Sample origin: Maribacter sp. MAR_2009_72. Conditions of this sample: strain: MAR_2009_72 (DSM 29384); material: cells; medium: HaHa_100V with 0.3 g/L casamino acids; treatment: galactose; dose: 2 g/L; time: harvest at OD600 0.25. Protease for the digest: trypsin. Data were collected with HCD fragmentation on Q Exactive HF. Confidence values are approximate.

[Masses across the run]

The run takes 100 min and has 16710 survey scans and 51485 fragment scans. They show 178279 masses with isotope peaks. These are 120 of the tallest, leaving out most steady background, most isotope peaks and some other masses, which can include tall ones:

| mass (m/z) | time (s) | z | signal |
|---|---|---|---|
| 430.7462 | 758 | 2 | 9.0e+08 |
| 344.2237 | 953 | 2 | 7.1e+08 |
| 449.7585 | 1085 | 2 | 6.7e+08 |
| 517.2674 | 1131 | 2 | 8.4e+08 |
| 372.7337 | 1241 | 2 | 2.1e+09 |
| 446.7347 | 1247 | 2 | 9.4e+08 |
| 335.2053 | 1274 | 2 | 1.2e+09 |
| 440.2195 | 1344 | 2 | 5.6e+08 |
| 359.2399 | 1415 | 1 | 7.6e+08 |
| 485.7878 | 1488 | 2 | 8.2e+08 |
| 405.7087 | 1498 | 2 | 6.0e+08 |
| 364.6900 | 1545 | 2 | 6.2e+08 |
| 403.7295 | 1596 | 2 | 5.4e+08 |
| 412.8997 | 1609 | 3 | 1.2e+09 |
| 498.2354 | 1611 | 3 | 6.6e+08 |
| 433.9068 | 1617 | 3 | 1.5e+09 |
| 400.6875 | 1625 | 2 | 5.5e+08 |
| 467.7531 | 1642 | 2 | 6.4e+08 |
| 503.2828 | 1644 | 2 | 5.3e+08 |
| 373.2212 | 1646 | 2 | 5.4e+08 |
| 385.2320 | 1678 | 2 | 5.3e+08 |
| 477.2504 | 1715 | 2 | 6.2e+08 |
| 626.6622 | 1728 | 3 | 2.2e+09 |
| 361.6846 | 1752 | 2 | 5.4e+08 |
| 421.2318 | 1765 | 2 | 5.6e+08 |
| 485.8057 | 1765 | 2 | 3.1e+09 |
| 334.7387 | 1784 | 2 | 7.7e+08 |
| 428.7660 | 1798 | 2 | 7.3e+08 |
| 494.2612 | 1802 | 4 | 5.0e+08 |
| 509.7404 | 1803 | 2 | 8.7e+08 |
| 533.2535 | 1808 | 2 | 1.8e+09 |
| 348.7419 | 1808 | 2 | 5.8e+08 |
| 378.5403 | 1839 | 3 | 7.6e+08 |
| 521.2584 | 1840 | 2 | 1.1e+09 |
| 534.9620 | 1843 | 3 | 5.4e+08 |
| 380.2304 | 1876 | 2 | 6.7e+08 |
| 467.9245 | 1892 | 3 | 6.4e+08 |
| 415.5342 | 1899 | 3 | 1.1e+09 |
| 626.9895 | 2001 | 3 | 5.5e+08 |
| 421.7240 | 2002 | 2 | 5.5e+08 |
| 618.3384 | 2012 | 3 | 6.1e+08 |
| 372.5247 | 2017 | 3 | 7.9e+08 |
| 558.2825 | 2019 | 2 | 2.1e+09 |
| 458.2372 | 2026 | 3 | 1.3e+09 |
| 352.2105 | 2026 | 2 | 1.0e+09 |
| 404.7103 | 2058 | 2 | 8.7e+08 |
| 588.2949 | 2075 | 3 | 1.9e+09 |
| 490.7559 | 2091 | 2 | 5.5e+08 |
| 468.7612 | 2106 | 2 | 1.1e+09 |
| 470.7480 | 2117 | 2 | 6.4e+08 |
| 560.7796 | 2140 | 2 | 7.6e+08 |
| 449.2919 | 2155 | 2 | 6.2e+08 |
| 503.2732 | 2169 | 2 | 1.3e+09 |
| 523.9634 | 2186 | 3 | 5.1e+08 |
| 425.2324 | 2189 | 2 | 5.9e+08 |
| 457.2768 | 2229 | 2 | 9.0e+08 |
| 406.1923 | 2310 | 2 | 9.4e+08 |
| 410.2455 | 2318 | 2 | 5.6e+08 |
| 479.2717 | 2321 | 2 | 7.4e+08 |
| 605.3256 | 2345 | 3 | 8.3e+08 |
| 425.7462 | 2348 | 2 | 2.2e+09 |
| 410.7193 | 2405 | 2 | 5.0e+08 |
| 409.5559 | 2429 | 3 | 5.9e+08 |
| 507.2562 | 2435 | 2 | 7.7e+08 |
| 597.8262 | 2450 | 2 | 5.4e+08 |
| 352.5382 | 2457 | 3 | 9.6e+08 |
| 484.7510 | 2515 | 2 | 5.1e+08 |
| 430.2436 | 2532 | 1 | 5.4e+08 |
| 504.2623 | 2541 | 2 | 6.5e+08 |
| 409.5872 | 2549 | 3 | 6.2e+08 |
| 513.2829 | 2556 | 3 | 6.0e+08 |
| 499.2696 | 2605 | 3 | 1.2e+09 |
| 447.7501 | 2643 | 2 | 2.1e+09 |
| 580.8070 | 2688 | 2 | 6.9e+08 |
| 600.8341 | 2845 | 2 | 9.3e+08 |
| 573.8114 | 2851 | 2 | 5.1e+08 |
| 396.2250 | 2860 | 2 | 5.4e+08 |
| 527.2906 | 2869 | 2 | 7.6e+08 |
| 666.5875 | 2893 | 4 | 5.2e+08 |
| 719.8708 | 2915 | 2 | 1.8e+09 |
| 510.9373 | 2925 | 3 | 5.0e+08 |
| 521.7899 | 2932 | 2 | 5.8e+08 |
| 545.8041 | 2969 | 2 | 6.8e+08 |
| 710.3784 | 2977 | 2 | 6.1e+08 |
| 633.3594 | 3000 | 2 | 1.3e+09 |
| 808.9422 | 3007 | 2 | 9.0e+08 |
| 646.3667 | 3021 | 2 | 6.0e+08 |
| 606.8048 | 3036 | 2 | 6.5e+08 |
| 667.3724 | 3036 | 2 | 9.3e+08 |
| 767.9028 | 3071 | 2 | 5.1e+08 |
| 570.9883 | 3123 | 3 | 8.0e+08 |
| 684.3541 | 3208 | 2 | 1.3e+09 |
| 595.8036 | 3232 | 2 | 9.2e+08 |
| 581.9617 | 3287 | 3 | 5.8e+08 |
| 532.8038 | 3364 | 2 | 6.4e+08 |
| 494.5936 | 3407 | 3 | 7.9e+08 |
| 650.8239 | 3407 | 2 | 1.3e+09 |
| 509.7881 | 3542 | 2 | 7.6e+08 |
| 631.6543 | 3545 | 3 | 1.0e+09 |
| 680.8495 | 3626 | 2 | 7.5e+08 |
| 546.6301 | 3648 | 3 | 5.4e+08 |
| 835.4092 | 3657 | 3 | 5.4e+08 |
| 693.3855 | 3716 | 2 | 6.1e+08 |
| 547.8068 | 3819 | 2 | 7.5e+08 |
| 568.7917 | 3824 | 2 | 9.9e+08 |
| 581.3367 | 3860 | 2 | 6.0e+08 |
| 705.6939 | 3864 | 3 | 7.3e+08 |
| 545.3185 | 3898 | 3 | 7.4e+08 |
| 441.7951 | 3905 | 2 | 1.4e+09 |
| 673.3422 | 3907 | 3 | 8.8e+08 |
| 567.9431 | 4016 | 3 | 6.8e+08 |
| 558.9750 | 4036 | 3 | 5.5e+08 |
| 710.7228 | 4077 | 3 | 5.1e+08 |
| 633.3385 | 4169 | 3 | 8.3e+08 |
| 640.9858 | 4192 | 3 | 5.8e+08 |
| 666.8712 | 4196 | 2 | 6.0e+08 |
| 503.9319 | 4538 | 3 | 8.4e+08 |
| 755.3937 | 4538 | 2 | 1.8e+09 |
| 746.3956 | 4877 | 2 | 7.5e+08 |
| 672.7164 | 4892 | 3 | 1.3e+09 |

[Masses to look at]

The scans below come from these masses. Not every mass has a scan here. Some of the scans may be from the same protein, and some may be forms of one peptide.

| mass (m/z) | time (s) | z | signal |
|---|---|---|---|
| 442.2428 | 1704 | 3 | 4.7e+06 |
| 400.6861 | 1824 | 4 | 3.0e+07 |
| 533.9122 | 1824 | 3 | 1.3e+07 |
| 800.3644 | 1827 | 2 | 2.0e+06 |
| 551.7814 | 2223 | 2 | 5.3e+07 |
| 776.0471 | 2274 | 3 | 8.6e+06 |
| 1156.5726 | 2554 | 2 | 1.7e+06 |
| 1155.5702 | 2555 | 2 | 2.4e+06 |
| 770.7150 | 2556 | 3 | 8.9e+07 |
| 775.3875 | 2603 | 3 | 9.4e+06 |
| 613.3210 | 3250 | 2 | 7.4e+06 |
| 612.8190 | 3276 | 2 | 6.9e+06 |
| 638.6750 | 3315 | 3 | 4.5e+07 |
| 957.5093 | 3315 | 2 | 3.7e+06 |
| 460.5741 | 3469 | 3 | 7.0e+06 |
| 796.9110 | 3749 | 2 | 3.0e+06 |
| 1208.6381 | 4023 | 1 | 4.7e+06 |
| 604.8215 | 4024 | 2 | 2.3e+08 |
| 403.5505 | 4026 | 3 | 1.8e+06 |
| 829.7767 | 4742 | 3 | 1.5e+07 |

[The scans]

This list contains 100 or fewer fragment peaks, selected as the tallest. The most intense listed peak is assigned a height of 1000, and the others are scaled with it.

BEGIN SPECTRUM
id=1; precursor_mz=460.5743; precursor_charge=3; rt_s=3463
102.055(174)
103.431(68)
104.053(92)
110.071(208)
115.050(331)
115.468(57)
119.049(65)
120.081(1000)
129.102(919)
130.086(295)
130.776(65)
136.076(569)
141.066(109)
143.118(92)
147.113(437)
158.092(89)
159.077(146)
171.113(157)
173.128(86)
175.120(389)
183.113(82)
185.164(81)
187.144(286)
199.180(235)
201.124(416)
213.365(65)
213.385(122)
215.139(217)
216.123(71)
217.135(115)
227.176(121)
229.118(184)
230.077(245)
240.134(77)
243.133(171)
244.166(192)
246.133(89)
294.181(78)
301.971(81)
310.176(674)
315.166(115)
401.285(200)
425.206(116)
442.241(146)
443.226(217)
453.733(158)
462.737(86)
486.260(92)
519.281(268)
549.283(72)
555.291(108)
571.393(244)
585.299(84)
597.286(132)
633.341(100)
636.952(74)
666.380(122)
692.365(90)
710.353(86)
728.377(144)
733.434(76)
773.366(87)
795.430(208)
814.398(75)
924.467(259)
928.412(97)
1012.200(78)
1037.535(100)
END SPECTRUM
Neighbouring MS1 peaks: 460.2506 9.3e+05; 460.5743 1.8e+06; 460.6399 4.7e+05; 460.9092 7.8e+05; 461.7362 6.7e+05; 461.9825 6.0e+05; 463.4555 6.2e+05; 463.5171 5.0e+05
Assignments:
y1 +K	147.113
y2 +Y	310.176
y3 +D	425.206
y5 +LK	666.380
y6 +E	795.430
y7 +E	924.467
y7++	462.737
y8 +L	1037.535
y8++	519.281
y10++ +DL	633.341
b2 +GG	115.050
b3 +D	230.077
b6 +LLE	585.299
y1-H2O	129.102
y1-NH3	130.086
y7-H2O++	453.733
imm(E)	102.055
imm(Y)	136.076
Best candidate: GGDLLEELKDYK, secure

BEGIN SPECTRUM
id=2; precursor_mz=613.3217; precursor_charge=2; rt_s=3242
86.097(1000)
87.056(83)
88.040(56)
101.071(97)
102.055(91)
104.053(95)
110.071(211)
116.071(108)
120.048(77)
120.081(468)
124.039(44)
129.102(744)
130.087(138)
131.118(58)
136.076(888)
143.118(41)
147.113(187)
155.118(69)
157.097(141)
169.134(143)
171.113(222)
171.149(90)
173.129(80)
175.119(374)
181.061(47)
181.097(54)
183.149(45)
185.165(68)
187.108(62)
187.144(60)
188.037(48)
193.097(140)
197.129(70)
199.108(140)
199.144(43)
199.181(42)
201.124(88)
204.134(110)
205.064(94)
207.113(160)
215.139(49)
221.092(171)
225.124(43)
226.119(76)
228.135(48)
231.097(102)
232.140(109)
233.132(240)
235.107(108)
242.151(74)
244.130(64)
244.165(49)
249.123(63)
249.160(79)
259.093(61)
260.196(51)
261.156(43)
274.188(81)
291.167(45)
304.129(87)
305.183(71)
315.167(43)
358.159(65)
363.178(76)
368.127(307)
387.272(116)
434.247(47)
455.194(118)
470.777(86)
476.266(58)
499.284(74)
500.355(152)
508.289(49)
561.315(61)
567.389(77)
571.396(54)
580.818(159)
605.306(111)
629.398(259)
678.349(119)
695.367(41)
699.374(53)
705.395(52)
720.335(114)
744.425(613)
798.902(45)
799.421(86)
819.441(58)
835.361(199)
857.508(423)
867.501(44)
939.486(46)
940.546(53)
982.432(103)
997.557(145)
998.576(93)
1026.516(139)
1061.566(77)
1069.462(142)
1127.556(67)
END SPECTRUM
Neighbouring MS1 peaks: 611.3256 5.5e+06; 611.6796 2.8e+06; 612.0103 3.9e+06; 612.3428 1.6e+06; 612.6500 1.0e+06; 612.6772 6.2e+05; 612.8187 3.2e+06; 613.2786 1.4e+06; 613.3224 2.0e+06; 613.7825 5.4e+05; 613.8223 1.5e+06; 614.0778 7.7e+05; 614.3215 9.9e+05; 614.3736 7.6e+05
Assignments:
y1 +R	175.119
y2 +V	274.188
y3 +L	387.272
y4 +I	500.355
y5 +E	629.398
y6 +D	744.425
y7 +I	857.508
y9 +GM(+15.99)	1061.566
b2 +YG	221.092
b3 +M(+15.99)	368.127
y8-CH4SO	940.546
b3-CH4SO	304.129
a2	193.097
p-CH4SO++	580.818
internal IDE	358.159
imm(L/I)	86.097
imm(D)	88.040
imm(E)	102.055
imm(M)	104.053
imm(Y)	136.076
Best candidate: YGM(+15.99)IDEILVR picked at isotope +1, secure
Protein: ATP-dependent Clp protease proteolytic subunit (clpP, A0ABY0URJ3, Maribacter dokdonensis)

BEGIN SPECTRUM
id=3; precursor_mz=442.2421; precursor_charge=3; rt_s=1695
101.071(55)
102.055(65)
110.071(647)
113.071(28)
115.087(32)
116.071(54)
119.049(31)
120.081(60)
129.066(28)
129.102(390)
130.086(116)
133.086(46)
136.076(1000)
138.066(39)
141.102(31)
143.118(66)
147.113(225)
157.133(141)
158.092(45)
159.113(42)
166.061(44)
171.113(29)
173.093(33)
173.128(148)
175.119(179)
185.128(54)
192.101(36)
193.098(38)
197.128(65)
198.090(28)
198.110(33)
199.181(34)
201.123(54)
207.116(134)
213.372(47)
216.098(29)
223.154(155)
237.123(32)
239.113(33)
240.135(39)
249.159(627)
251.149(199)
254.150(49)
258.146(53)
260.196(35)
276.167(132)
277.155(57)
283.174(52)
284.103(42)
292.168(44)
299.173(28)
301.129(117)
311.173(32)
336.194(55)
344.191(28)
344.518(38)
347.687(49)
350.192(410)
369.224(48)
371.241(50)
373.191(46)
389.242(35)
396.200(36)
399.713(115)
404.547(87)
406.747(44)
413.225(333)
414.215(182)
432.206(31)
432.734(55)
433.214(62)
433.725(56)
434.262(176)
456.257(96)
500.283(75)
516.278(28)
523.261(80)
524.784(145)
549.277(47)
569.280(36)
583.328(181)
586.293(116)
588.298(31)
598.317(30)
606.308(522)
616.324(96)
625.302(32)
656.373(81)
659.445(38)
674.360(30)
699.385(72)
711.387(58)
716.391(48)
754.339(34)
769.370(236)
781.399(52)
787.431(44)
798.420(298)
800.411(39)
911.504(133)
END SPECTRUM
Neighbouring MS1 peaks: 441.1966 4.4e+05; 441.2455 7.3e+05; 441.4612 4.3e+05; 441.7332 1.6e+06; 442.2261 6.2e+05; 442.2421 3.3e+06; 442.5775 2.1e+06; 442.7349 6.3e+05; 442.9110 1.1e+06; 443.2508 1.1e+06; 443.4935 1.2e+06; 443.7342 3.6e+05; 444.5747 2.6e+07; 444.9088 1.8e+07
Assignments: nothing assigned
Best candidate: no peptide assigned

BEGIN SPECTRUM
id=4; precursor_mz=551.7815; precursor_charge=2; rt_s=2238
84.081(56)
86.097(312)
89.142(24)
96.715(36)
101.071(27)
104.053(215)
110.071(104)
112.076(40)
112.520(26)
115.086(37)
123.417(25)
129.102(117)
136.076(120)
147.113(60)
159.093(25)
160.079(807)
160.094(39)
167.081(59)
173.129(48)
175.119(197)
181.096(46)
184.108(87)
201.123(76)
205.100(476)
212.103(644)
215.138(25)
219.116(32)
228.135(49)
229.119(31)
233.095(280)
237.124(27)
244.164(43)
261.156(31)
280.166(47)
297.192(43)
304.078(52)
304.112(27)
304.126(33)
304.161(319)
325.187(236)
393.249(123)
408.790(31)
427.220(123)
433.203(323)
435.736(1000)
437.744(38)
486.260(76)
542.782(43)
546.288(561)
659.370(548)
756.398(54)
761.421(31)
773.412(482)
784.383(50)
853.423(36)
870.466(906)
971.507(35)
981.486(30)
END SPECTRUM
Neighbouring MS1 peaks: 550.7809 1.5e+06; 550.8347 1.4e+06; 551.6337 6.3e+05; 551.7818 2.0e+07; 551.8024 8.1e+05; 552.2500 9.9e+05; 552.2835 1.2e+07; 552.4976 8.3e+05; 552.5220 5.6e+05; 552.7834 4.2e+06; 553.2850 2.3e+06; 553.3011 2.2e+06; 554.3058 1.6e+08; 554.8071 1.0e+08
Assignments:
y1 +R	175.119
y2 +E	304.161
y3 +E	433.203
y4 +I	546.288
y5 +I	659.370
y6 +N	773.412
y7 +P	870.466
y7++	435.736
y8 +T	971.507
y8++	486.260
b2 +MT	233.095
y7-NH3++	427.220
a2	205.100
internal PN-CO	184.108
internal PN	212.103
internal NI	228.135
internal PNI	325.187
imm(L/I)	86.097
imm(M)	104.053
Best candidate: MTPNIIEER, secure
Protein: ATP-dependent Clp protease proteolytic subunit (clpP, A0ABY0URJ3, Maribacter dokdonensis)

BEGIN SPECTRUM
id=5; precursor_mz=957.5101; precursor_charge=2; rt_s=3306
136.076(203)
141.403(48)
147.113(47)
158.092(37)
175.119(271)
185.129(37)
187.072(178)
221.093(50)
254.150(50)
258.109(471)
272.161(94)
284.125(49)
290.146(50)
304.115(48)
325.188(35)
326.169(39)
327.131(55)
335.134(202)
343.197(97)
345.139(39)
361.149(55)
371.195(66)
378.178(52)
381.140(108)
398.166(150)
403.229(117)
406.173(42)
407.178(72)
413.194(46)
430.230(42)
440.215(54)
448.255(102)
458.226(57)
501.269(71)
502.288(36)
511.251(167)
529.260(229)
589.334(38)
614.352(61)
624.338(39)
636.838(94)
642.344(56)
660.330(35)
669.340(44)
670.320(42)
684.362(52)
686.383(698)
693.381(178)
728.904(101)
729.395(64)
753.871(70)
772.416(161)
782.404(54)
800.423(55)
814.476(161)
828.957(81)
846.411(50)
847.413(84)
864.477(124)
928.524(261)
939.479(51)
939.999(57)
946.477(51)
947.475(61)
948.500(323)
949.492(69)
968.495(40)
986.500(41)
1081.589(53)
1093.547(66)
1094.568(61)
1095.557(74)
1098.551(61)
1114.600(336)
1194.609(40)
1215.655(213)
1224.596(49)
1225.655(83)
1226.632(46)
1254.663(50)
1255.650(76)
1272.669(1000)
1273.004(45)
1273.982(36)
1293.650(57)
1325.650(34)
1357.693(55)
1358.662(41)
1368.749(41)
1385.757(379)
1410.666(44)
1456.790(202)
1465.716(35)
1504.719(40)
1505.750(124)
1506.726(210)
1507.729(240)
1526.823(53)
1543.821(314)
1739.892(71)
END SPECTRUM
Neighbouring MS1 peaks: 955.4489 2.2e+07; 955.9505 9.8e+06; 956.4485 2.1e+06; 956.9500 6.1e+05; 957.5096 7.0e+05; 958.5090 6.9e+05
Assignments:
y1 +R	175.119
y2 +D	290.146
y3 +L	403.229
y5 +SV	589.334
y6 +P	686.383
y7 +K	814.476
y8 +N	928.524
y9 +W	1114.600
y10 +T	1215.655
y11 +G	1272.669
y11++	636.838
y12 +L	1385.757
y12++	693.381
y13 +A	1456.790
y13++	728.904
y14 +S	1543.821
y14++	772.416
y15++ +L	828.957
y16++ +A	864.477
b2 +GE	187.072
b3 +A	258.109
b4 +L	371.195
b5 +S	458.226
b6 +A	529.260
b7 +L	642.344
b9 +GT	800.423
b10 +W	986.500
b17	1739.892
y1-NH3	158.092
y11-H2O	1254.663
y11-NH3	1255.650
b5-H2O	440.215
b6-H2O	511.251
b7-H2O	624.338
b9-H2O	782.404
b10-H2O	968.495
a4	343.197
a5	430.230
a6	501.269
a7	614.352
p-H2O++	948.500
internal AL	185.129
internal ALS-H2O	254.150
internal ALS	272.161
Best candidate: GEALSALGTWNKPSVLDR, secure

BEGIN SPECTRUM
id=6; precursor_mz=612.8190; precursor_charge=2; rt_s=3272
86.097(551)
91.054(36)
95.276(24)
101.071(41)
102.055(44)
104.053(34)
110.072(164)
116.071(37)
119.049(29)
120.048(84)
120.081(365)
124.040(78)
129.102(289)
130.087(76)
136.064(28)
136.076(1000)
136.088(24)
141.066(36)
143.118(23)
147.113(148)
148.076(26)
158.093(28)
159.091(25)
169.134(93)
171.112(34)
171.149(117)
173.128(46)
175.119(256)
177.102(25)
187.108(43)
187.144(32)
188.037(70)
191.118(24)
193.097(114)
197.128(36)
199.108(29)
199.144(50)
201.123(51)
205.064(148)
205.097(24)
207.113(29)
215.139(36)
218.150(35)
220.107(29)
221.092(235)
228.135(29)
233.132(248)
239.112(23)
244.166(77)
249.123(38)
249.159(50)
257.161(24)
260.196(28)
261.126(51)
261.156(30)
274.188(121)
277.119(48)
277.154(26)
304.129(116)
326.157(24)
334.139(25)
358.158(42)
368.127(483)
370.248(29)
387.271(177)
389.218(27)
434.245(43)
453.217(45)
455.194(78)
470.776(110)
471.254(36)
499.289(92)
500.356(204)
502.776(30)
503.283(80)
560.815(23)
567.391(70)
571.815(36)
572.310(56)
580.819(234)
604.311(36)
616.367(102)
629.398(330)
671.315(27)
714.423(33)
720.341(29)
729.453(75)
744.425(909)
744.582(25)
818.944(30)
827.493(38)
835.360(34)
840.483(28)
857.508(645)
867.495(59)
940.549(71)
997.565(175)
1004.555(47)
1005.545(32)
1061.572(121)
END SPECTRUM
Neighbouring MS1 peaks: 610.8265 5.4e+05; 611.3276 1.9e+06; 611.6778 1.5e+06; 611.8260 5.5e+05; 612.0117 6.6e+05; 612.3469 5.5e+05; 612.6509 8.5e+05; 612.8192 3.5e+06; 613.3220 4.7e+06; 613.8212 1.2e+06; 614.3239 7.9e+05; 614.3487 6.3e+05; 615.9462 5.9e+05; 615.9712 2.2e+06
Assignments:
y1 +R	175.119
y2 +V	274.188
y3 +L	387.271
y4 +I	500.356
y5 +E	629.398
y6 +D	744.425
y7 +I	857.508
y8++ +M(+15.99)	502.776
y9 +G	1061.572
b2 +YG	221.092
b3 +M(+15.99)	368.127
y1-NH3	158.093
y2-NH3	257.161
y3-NH3	370.248
y7-NH3	840.483
y8-CH4SO	940.549
y8-CH4SO++	470.776
y9-CH4SO	997.565
b3-CH4SO	304.129
a2	193.097
p-CH4SO++	580.819
p-NH3++	604.311
internal GM(+15.99)	205.064
internal M(+15.99)I-CO	233.132
internal M(+15.99)I	261.126
internal IDE	358.158
imm(L/I)	86.097
imm(E)	102.055
imm(M)	104.053
imm(Y)	136.076
Best candidate: YGM(+15.99)IDEILVR, secure
Protein: ATP-dependent Clp protease proteolytic subunit (clpP, A0ABY0URJ3, Maribacter dokdonensis)

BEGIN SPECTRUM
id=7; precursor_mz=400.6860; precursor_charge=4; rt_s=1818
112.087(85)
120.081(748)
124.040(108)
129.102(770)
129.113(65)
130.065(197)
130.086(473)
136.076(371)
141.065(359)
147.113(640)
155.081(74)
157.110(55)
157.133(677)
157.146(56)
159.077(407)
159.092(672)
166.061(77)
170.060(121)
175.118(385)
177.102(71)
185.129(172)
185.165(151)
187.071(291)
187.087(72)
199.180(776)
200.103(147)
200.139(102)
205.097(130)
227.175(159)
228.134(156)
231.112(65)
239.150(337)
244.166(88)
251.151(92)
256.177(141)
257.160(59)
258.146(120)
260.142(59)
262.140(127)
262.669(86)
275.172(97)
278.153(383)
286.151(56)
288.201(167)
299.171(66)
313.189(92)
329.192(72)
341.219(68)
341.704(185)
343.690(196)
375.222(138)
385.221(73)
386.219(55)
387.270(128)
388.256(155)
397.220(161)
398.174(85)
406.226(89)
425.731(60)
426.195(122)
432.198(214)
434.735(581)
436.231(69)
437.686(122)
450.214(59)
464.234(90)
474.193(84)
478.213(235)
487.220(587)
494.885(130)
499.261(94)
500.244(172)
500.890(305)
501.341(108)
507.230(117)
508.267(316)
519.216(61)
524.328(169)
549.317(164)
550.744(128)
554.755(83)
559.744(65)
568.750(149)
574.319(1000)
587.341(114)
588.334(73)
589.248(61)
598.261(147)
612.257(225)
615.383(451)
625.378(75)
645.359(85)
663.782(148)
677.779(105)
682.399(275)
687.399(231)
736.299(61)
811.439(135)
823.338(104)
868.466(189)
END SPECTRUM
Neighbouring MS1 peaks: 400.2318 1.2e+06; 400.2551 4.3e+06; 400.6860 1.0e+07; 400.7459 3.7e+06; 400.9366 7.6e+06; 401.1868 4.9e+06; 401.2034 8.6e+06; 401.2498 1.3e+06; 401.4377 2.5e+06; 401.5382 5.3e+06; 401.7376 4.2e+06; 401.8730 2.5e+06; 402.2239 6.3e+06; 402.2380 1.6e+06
Assignments:
y1 +K	147.113
y2 +M	278.153
y3 +W	464.234
y7++	507.230
y8++ +S	550.744
y11+++ +RED	500.890
b2 +VR	256.177
b3 +E	385.221
b4 +D	500.244
b8++	487.220
b9++ +Y	568.750
y1-H2O	129.102
y1-NH3	130.086
y2-H2O	260.142
y10-H2O++	663.782
b2-NH3	239.150
b2-NH3++	120.081
b8-H2O++	478.213
b9-H2O++	559.744
internal DSDR	474.193
imm(R-NH3)	112.087
imm(R)	129.113
imm(Y)	136.076
imm(W)	159.092
Best candidate: VREDSDRDYWMK, secure
Protein: ATP-dependent Clp protease proteolytic subunit (clpP, A0ABY0URJ3, Maribacter dokdonensis)

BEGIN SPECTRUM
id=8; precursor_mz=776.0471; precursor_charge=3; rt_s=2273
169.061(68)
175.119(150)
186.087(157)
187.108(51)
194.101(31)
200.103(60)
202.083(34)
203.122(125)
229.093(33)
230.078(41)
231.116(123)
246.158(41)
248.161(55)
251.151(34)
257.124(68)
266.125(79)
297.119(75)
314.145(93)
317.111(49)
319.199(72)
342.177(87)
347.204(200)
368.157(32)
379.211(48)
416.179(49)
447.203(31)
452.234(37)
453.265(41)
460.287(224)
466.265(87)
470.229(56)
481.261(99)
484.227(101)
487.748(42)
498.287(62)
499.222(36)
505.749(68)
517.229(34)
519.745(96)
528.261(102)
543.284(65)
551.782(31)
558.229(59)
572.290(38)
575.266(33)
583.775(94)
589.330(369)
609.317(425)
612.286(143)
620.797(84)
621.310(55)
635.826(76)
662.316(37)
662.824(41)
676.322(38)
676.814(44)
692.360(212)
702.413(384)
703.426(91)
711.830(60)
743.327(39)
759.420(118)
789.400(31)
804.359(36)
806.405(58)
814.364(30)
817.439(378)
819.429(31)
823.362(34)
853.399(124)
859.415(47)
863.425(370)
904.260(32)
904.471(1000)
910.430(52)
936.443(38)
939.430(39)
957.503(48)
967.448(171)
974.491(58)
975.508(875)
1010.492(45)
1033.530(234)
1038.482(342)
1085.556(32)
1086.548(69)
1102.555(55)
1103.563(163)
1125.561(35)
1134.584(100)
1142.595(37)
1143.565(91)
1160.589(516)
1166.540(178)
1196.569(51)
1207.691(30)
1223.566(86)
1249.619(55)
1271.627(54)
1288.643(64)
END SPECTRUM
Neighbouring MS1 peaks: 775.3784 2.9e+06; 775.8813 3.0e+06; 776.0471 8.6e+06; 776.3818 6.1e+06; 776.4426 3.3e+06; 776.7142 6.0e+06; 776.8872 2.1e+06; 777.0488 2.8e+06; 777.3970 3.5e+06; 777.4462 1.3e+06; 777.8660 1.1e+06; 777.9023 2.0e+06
Assignments:
y1 +R	175.119
y2 +A	246.158
y3 +T	347.204
y4 +I	460.287
y5 +E	589.330
y6 +I	702.413
y7 +D	817.439
y8 +S	904.471
y9 +A	975.508
y10 +Q	1103.563
y11 +G	1160.589
y12 +Q	1288.643
y17++	859.415
b2 +VM	231.116
b4 +IH	481.261
b5 +Q	609.317
b7 +PM(+15.99)	853.399
b8 +G	910.430
b9 +G	967.448
b9++	484.227
b10 +A	1038.482
b10++	519.745
b11 +Q	1166.540
b11++	583.775
b12 +G	1223.566
b12++	612.286
b14++ +QA	711.830
y9-H2O	957.503
y10-H2O	1085.556
y10-NH3	1086.548
y10-H2O++	543.284
y11-NH3	1143.565
y11-NH3++	572.290
y12-NH3	1271.627
y12-H2O++	635.826
b8-NH3++	447.203
b10-CH4SO	974.491
b11-NH3++	575.266
a2	203.122
a4	453.265
a10	1010.492
internal QG	186.087
internal AQ	200.103
internal IH	251.151
internal GAQ	257.124
internal HQ	266.125
internal QGQ	314.145
internal IHQ	379.211
internal PM(+15.99)GGAQ	558.229
Best candidate: VMIHQPM(+15.99)GGAQGQASDIEITAR, secure
Protein: a variant or close relative of ATP-dependent Clp protease proteolytic subunit (clpP, A0ABY0URJ3, Maribacter dokdonensis)

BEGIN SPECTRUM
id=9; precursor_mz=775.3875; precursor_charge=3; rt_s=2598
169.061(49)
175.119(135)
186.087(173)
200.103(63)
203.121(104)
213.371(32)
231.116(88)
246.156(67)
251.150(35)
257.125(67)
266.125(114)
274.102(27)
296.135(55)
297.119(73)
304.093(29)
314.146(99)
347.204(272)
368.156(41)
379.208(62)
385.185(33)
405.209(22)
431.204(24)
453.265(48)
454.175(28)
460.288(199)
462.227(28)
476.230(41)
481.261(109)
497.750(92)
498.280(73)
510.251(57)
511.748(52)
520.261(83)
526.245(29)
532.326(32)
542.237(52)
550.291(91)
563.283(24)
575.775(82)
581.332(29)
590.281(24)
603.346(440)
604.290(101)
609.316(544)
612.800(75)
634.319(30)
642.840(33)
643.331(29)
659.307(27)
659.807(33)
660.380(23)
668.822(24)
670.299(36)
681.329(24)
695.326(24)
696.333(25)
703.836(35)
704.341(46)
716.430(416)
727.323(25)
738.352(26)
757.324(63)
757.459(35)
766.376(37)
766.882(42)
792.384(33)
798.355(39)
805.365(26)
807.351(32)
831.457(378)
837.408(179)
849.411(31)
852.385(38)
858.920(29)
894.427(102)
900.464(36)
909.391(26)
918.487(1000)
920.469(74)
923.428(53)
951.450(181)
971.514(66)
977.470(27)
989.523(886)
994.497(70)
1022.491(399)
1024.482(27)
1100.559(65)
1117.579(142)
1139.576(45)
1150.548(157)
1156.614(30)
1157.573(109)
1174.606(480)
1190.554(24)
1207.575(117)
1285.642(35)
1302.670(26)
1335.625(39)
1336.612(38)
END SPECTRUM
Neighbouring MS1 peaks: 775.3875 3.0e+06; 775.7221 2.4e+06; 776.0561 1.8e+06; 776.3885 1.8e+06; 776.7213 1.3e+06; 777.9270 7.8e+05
Compared with scan 8, this peptide measures about 1.98 Da lighter. The peaks in common include scan 8's b2, b4, b5, y1, y2, y3 and y4.
Assignments:
y1 +R	175.119
y2 +A	246.156
y3 +T	347.204
y4 +I	460.288
y5 +E(+14.02)	603.346
y6 +I	716.430
y7 +D	831.457
y8 +S	918.487
y9 +A	989.523
y10 +Q	1117.579
y11 +G	1174.606
y12 +Q	1302.670
b2 +VM	231.116
b4 +IH	481.261
b5 +Q	609.316
b7 +PM	837.408
b8 +G	894.427
b9 +G	951.450
b9++	476.230
b10 +A	1022.491
b10++	511.748
b11 +Q	1150.548
b11++	575.775
b12 +G	1207.575
b12++	604.290
b13 +Q	1335.625
b14++ +A	703.836
y9-H2O	971.514
y10-NH3	1100.559
y10-H2O++	550.291
y11-NH3	1157.573
y12-NH3	1285.642
y12-NH3++	643.331
y17-H2O++	849.411
b12-NH3	1190.554
b13-H2O++	659.307
b13-NH3++	659.807
b14-NH3++	695.326
b15-H2O++	738.352
a2	203.121
a4	453.265
a10	994.497
internal QG	186.087
internal AQ	200.103
internal IH	251.150
internal GAQ	257.125
internal HQ	266.125
internal ASD	274.102
internal QGQ	314.146
internal IHQ	379.208
internal AQGQ	385.185
internal MIHQ	510.251
internal PMGGAQ	542.237
b14++ iso1	704.341
Best candidate: VMIHQPMGGAQGQASDIE(+14.02)ITAR, probable
Protein: a variant or close relative of ATP-dependent Clp protease proteolytic subunit (clpP, A0ABY0URJ3, Maribacter dokdonensis)

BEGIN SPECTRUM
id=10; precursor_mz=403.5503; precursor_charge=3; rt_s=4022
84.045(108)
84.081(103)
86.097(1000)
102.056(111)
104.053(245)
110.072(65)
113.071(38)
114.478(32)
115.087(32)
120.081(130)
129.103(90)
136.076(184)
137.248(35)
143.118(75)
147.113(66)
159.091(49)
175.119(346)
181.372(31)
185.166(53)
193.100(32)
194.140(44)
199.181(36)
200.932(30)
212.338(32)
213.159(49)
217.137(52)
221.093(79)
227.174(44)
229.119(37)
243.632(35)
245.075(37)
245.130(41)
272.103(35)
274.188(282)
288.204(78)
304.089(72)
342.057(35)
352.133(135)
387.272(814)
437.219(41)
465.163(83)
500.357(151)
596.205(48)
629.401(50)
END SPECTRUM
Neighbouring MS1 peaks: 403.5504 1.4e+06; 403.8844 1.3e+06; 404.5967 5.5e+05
Compared with scan 6, this peptide measures about 15.99 Da lighter. Recurring here: scan 6's b2, y1, y2, y3, y4 and y5. Moved by the same mass: scan 6's b3 to 352.133.
Assignments:
y1 +R	175.119
y2 +V	274.188
y3 +L	387.272
y3++	194.140
y4 +I	500.357
y5 +E	629.401
b2 +YG	221.093
b3 +M	352.133
a2	193.100
internal LV-CO	185.166
internal IL-CO	199.181
internal LV	213.159
internal MI-CO	217.137
internal IL	227.174
internal ID	229.119
internal DE	245.075
internal MI	245.130
imm(E-H2O)	84.045
imm(L/I)	86.097
imm(E)	102.056
imm(M)	104.053
imm(Y)	136.076
Best candidate: YGMIDEILVR, secure
Protein: ATP-dependent Clp protease proteolytic subunit (clpP, A0ABY0URJ3, Maribacter dokdonensis)

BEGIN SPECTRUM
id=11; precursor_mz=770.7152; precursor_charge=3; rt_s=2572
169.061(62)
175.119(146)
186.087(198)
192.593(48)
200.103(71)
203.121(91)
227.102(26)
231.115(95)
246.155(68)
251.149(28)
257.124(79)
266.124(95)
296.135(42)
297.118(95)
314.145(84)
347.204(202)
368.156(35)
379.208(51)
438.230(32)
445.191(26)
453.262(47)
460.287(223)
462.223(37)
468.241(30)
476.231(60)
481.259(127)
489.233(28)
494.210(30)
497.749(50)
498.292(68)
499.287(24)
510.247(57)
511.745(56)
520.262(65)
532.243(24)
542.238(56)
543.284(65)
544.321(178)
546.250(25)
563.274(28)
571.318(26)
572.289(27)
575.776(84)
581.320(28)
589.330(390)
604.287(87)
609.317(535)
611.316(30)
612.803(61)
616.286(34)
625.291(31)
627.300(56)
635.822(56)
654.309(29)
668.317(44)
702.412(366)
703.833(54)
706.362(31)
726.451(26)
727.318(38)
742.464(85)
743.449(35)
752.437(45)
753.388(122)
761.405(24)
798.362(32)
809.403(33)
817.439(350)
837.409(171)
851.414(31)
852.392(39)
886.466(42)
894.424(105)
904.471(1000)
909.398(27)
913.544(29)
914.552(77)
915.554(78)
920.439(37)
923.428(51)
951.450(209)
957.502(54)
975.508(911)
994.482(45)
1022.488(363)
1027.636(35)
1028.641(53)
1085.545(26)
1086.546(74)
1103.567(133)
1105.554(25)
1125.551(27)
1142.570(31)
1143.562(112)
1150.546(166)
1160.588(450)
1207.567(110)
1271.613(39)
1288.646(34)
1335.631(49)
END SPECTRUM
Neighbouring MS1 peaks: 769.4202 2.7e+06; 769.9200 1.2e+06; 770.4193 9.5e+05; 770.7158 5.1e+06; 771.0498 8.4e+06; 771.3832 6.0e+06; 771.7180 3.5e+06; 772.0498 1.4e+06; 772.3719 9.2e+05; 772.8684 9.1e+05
Against scan 9, this peptide measures about 14.02 Da lighter. Recurring here: scan 9's b12, b12++, b13, b14++, y1, y2, y3 and y4. Moved by the same mass: that scan's y5 to 589.330, y6 to 702.412, y7 to 817.439, y8 to 904.471, y9 to 975.508.
Assignments:
y1 +R	175.119
y2 +A	246.155
y3 +T	347.204
y4 +I	460.287
y5 +E	589.330
y6 +I	702.412
y7 +D	817.439
y8 +S	904.471
y9 +A	975.508
y10 +Q	1103.567
y11 +G	1160.588
y12 +Q	1288.646
y17++	851.414
b2 +VM	231.115
b4 +IH	481.259
b5 +Q	609.317
b6 +P	706.362
b7 +M	837.409
b8 +G	894.424
b9 +G	951.450
b9++	476.231
b10 +A	1022.488
b10++	511.745
b11 +Q	1150.546
b11++	575.776
b12 +G	1207.567
b12++	604.287
b13 +Q	1335.631
b13++	668.317
b14++ +A	703.833
y5-H2O	571.318
y8-H2O	886.466
y9-H2O	957.502
y10-NH3	1086.546
y10-H2O++	543.284
y11-H2O	1142.570
y11-NH3	1143.562
y11-NH3++	572.289
y12-NH3	1271.613
y12-H2O++	635.822
a2	203.121
a4	453.262
a5	581.320
internal QG	186.087
internal AQ	200.103
internal IH	251.149
internal GAQ	257.124
internal HQ	266.124
internal QGQ	314.145
internal IHQ	379.208
internal SDIE	445.191
internal MIHQ	510.247
internal PMGGAQ	542.238
Best candidate: VMIHQPMGGAQGQASDIEITAR, secure
Protein: a variant or close relative of ATP-dependent Clp protease proteolytic subunit (clpP, A0ABY0URJ3, Maribacter dokdonensis)

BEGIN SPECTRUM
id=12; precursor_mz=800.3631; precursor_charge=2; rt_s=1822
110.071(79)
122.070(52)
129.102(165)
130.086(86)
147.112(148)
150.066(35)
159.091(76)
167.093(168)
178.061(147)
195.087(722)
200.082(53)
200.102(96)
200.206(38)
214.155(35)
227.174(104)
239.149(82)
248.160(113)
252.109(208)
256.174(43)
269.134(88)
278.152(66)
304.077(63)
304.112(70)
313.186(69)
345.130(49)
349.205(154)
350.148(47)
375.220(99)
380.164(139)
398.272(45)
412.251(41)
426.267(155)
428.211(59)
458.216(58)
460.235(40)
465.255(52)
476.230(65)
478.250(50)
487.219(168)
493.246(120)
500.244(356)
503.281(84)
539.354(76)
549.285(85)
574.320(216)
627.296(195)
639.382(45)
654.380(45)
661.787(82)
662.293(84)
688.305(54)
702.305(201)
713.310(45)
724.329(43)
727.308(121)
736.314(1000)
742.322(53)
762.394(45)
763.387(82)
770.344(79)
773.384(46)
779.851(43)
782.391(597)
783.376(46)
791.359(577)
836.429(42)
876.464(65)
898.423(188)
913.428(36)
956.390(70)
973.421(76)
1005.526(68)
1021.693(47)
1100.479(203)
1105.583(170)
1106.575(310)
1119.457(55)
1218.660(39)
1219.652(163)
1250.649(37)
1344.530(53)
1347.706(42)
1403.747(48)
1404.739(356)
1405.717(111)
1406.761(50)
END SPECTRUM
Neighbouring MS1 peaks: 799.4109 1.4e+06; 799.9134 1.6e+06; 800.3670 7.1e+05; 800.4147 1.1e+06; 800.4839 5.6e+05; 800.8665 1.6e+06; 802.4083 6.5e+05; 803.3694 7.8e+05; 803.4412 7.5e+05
The same neutral mass as scan 7, at another charge and at about the same time. Recurring here: scan 7's b2, b4, b8++, y1 and y2.
Assignments:
y1 +K	147.112
y2 +M	278.152
y4 +YW	627.296
y5 +D	742.322
y6 +R	898.423
y8 +SD	1100.479
y10 +ED	1344.530
b2 +VR	256.174
b4 +ED	500.244
b6 +SD	702.305
b8 +RD	973.421
b8++	487.219
b10++ +YW	661.787
b11++ +M	727.308
y1-H2O	129.102
y1-NH3	130.086
b2-NH3	239.149
b8-NH3	956.390
b9-NH3	1119.457
p-H2O++	791.359
imm(W)	159.091
b10++ iso1	662.293
Best candidate: VREDSDRDYWMK, secure
Protein: ATP-dependent Clp protease proteolytic subunit (clpP, A0ABY0URJ3, Maribacter dokdonensis)
Further peaks fit a co-eluting peptide: GHGQITEINVAETTK (2+, m/z 799.41): b2 195.087, y2 248.160, b3 252.109, y3 349.205, b4 380.164, y4 478.250, y5 549.285, y7 762.394, y11 1218.660

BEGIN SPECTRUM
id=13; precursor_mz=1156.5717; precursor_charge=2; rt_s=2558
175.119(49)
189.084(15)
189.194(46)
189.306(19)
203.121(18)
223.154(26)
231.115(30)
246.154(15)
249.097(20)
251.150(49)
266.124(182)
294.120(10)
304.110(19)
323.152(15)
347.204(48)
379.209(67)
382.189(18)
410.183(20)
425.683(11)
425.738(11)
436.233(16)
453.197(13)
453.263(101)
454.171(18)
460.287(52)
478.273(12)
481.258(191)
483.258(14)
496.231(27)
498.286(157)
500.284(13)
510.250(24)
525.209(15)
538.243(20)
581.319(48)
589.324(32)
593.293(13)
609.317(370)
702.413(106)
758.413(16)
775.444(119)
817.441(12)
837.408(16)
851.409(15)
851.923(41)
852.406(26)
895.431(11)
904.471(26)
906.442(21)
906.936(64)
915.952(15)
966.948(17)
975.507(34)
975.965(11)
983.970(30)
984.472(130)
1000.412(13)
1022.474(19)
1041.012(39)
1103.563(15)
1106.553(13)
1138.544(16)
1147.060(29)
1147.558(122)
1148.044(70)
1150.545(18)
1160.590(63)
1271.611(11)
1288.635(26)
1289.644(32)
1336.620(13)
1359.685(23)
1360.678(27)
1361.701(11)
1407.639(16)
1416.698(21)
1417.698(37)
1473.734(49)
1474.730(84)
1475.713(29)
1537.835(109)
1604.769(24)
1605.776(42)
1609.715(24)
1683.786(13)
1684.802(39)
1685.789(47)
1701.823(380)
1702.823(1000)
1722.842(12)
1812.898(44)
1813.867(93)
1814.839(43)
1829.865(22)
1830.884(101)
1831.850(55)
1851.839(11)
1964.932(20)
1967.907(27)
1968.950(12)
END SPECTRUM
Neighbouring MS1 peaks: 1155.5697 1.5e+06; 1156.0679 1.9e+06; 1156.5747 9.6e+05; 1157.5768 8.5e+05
Assignments:
y1 +R	175.119
y2 +A	246.154
y3 +T	347.204
y4 +I	460.287
y5 +E	589.324
y6 +I	702.413
y7 +D	817.441
y8 +S	904.471
y9 +A	975.507
y10 +Q	1103.563
y11 +G	1160.590
y12 +Q	1288.635
y13 +A	1359.685
y14 +G	1416.698
y15 +G	1473.734
y16 +M	1604.769
y17 +P	1701.823
y17++	851.409
y18 +Q	1829.865
y19++ +H	983.970
b2 +VM	231.115
b4 +IH	481.258
b5 +Q	609.317
b7 +PM	837.408
b10 +GGA	1022.474
b11 +Q	1150.545
y12-NH3	1271.611
y17-H2O	1683.786
y17-NH3	1684.802
y18-H2O++	906.442
y18-NH3++	906.936
b17-H2O++	852.406
a2	203.121
a4	453.263
a5	581.319
p-NH3++	1147.060
internal IHQ	379.209
internal MIH	382.189
internal MIHQ	510.250
y19++ iso1	984.472
p-NH3++ iso1	1147.558
y12 iso1	1289.644
y13 iso1	1360.678
y14 iso1	1417.698
y15 iso1	1474.730
y16 iso1	1605.776
y17 iso1	1702.823
Best candidate: VMIHQPMGGAQGQASDIEITAR picked at isotope +2, secure
Protein: a variant or close relative of ATP-dependent Clp protease proteolytic subunit (clpP, A0ABY0URJ3, Maribacter dokdonensis)

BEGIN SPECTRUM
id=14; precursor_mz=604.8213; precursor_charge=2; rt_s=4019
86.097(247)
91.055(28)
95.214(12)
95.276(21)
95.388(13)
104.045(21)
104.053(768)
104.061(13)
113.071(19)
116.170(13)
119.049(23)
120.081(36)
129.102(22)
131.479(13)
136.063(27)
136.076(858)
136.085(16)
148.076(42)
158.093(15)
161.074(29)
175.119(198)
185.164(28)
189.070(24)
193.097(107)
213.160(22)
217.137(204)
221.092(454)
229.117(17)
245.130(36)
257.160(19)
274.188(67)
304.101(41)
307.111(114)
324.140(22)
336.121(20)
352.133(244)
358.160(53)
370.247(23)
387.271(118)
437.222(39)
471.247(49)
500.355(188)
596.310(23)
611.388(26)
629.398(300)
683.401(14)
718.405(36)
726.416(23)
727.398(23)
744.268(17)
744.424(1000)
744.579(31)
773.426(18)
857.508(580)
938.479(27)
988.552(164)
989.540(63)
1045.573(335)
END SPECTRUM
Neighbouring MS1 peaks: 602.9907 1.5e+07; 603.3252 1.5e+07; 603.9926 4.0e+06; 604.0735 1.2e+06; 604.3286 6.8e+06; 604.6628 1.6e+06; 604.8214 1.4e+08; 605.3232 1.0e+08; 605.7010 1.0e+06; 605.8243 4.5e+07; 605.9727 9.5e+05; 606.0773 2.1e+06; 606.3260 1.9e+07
Same neutral mass as scan 10, in a different charge state and at about the same time. The peaks in common include that scan's b2, b3, y1, y2, y3, y4 and y5.
Assignments:
y1 +R	175.119
y2 +V	274.188
y3 +L	387.271
y4 +I	500.355
y5 +E	629.398
y6 +D	744.424
y7 +I	857.508
y8 +M	988.552
y9 +G	1045.573
b2 +YG	221.092
b3 +M	352.133
y1-NH3	158.093
y2-NH3	257.160
y3-NH3	370.247
y5-H2O	611.388
y6-H2O	726.416
y6-NH3	727.398
a2	193.097
a3	324.140
p-NH3++	596.310
internal GM-CO	161.074
internal LV-CO	185.164
internal GM	189.070
internal LV	213.160
internal MI-CO	217.137
internal ID	229.117
internal MI	245.130
internal IDE	358.160
internal IDEI	471.247
imm(L/I)	86.097
imm(M)	104.053
imm(Y)	136.076
Best candidate: YGMIDEILVR, secure
Protein: ATP-dependent Clp protease proteolytic subunit (clpP, A0ABY0URJ3, Maribacter dokdonensis)

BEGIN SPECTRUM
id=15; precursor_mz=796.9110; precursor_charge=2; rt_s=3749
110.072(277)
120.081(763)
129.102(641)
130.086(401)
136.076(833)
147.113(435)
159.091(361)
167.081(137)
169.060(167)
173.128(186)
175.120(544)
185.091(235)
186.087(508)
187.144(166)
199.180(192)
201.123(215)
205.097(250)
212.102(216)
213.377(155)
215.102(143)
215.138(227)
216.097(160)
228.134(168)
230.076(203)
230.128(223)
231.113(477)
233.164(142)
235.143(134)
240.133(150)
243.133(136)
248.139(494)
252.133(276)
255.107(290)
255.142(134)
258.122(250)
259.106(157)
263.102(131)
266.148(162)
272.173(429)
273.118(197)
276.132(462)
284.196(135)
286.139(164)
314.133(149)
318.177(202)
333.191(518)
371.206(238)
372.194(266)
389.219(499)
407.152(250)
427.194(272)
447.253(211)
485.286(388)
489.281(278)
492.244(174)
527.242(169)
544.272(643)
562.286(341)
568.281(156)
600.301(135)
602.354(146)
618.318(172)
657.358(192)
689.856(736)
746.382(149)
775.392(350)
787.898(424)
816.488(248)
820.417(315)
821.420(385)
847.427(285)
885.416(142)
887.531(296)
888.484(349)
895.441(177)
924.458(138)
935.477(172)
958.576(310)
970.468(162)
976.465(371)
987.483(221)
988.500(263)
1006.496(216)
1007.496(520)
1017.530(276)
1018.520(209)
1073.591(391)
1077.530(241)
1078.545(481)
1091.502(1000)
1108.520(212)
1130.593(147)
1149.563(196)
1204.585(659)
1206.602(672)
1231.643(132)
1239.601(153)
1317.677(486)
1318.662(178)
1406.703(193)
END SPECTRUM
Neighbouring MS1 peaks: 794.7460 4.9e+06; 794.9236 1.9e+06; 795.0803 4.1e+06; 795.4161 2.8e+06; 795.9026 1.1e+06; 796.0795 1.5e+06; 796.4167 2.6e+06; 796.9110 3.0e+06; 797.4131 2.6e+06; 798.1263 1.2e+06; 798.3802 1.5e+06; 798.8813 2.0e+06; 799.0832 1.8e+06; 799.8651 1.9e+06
Assignments:
y1 +K	147.113
y2 +W	333.191
y4 +GV	489.281
y5 +E	618.318
y8 +ETQ	976.465
y9 +D	1091.502
y10 +I	1204.585
y11 +L	1317.677
b2 +QF	276.132
b3 +L	389.219
b6 +IDE	746.382
b7 +T	847.427
y1-H2O	129.102
y1-NH3	130.086
b2-H2O	258.122
b2-NH3	259.106
b3-H2O	371.206
b3-NH3	372.194
b5-NH3	600.301
a2	248.139
p-H2O++	787.898
internal EGV	286.139
imm(F)	120.081
imm(W)	159.091
Best candidate: QFLIDETQEGVWK, probable

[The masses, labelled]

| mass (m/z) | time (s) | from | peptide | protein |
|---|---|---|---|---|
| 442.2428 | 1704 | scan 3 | not assigned | - |
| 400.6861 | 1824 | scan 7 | VREDSDRDYWMK | clpP |
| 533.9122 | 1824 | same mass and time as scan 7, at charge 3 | VREDSDRDYWMK | clpP |
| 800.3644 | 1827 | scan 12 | VREDSDRDYWMK | clpP |
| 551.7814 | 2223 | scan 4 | MTPNIIEER | clpP |
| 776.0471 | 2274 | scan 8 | VMIHQPM(+15.99)GGAQGQASDIEITAR | a variant or close relative of clpP |
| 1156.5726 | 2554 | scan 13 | VMIHQPMGGAQGQASDIEITAR picked at isotope +2 | a variant or close relative of clpP |
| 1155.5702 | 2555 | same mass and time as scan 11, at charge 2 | VMIHQPMGGAQGQASDIEITAR | a variant or close relative of clpP |
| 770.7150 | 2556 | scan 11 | VMIHQPMGGAQGQASDIEITAR | a variant or close relative of clpP |
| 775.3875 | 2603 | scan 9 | VMIHQPMGGAQGQASDIE(+14.02)ITAR | a variant or close relative of clpP |
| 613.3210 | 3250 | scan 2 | YGM(+15.99)IDEILVR picked at isotope +1 | clpP |
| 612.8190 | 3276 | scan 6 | YGM(+15.99)IDEILVR | clpP |
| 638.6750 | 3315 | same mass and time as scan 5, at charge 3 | GEALSALGTWNKPSVLDR | - |
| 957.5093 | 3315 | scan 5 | GEALSALGTWNKPSVLDR | - |
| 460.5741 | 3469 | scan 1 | GGDLLEELKDYK | - |
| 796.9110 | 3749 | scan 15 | QFLIDETQEGVWK | - |
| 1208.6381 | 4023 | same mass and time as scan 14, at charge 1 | YGMIDEILVR | clpP |
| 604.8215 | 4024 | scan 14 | YGMIDEILVR | clpP |
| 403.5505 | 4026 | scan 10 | YGMIDEILVR | clpP |
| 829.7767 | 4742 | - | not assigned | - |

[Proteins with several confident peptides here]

- Scans 2, 4, 6, 7, 8, 9, 10, 11, 12, 13 and 14: 4 peptides of ATP-dependent Clp protease proteolytic subunit (clpP, A0ABY0URJ3, Maribacter dokdonensis) or of its close relatives.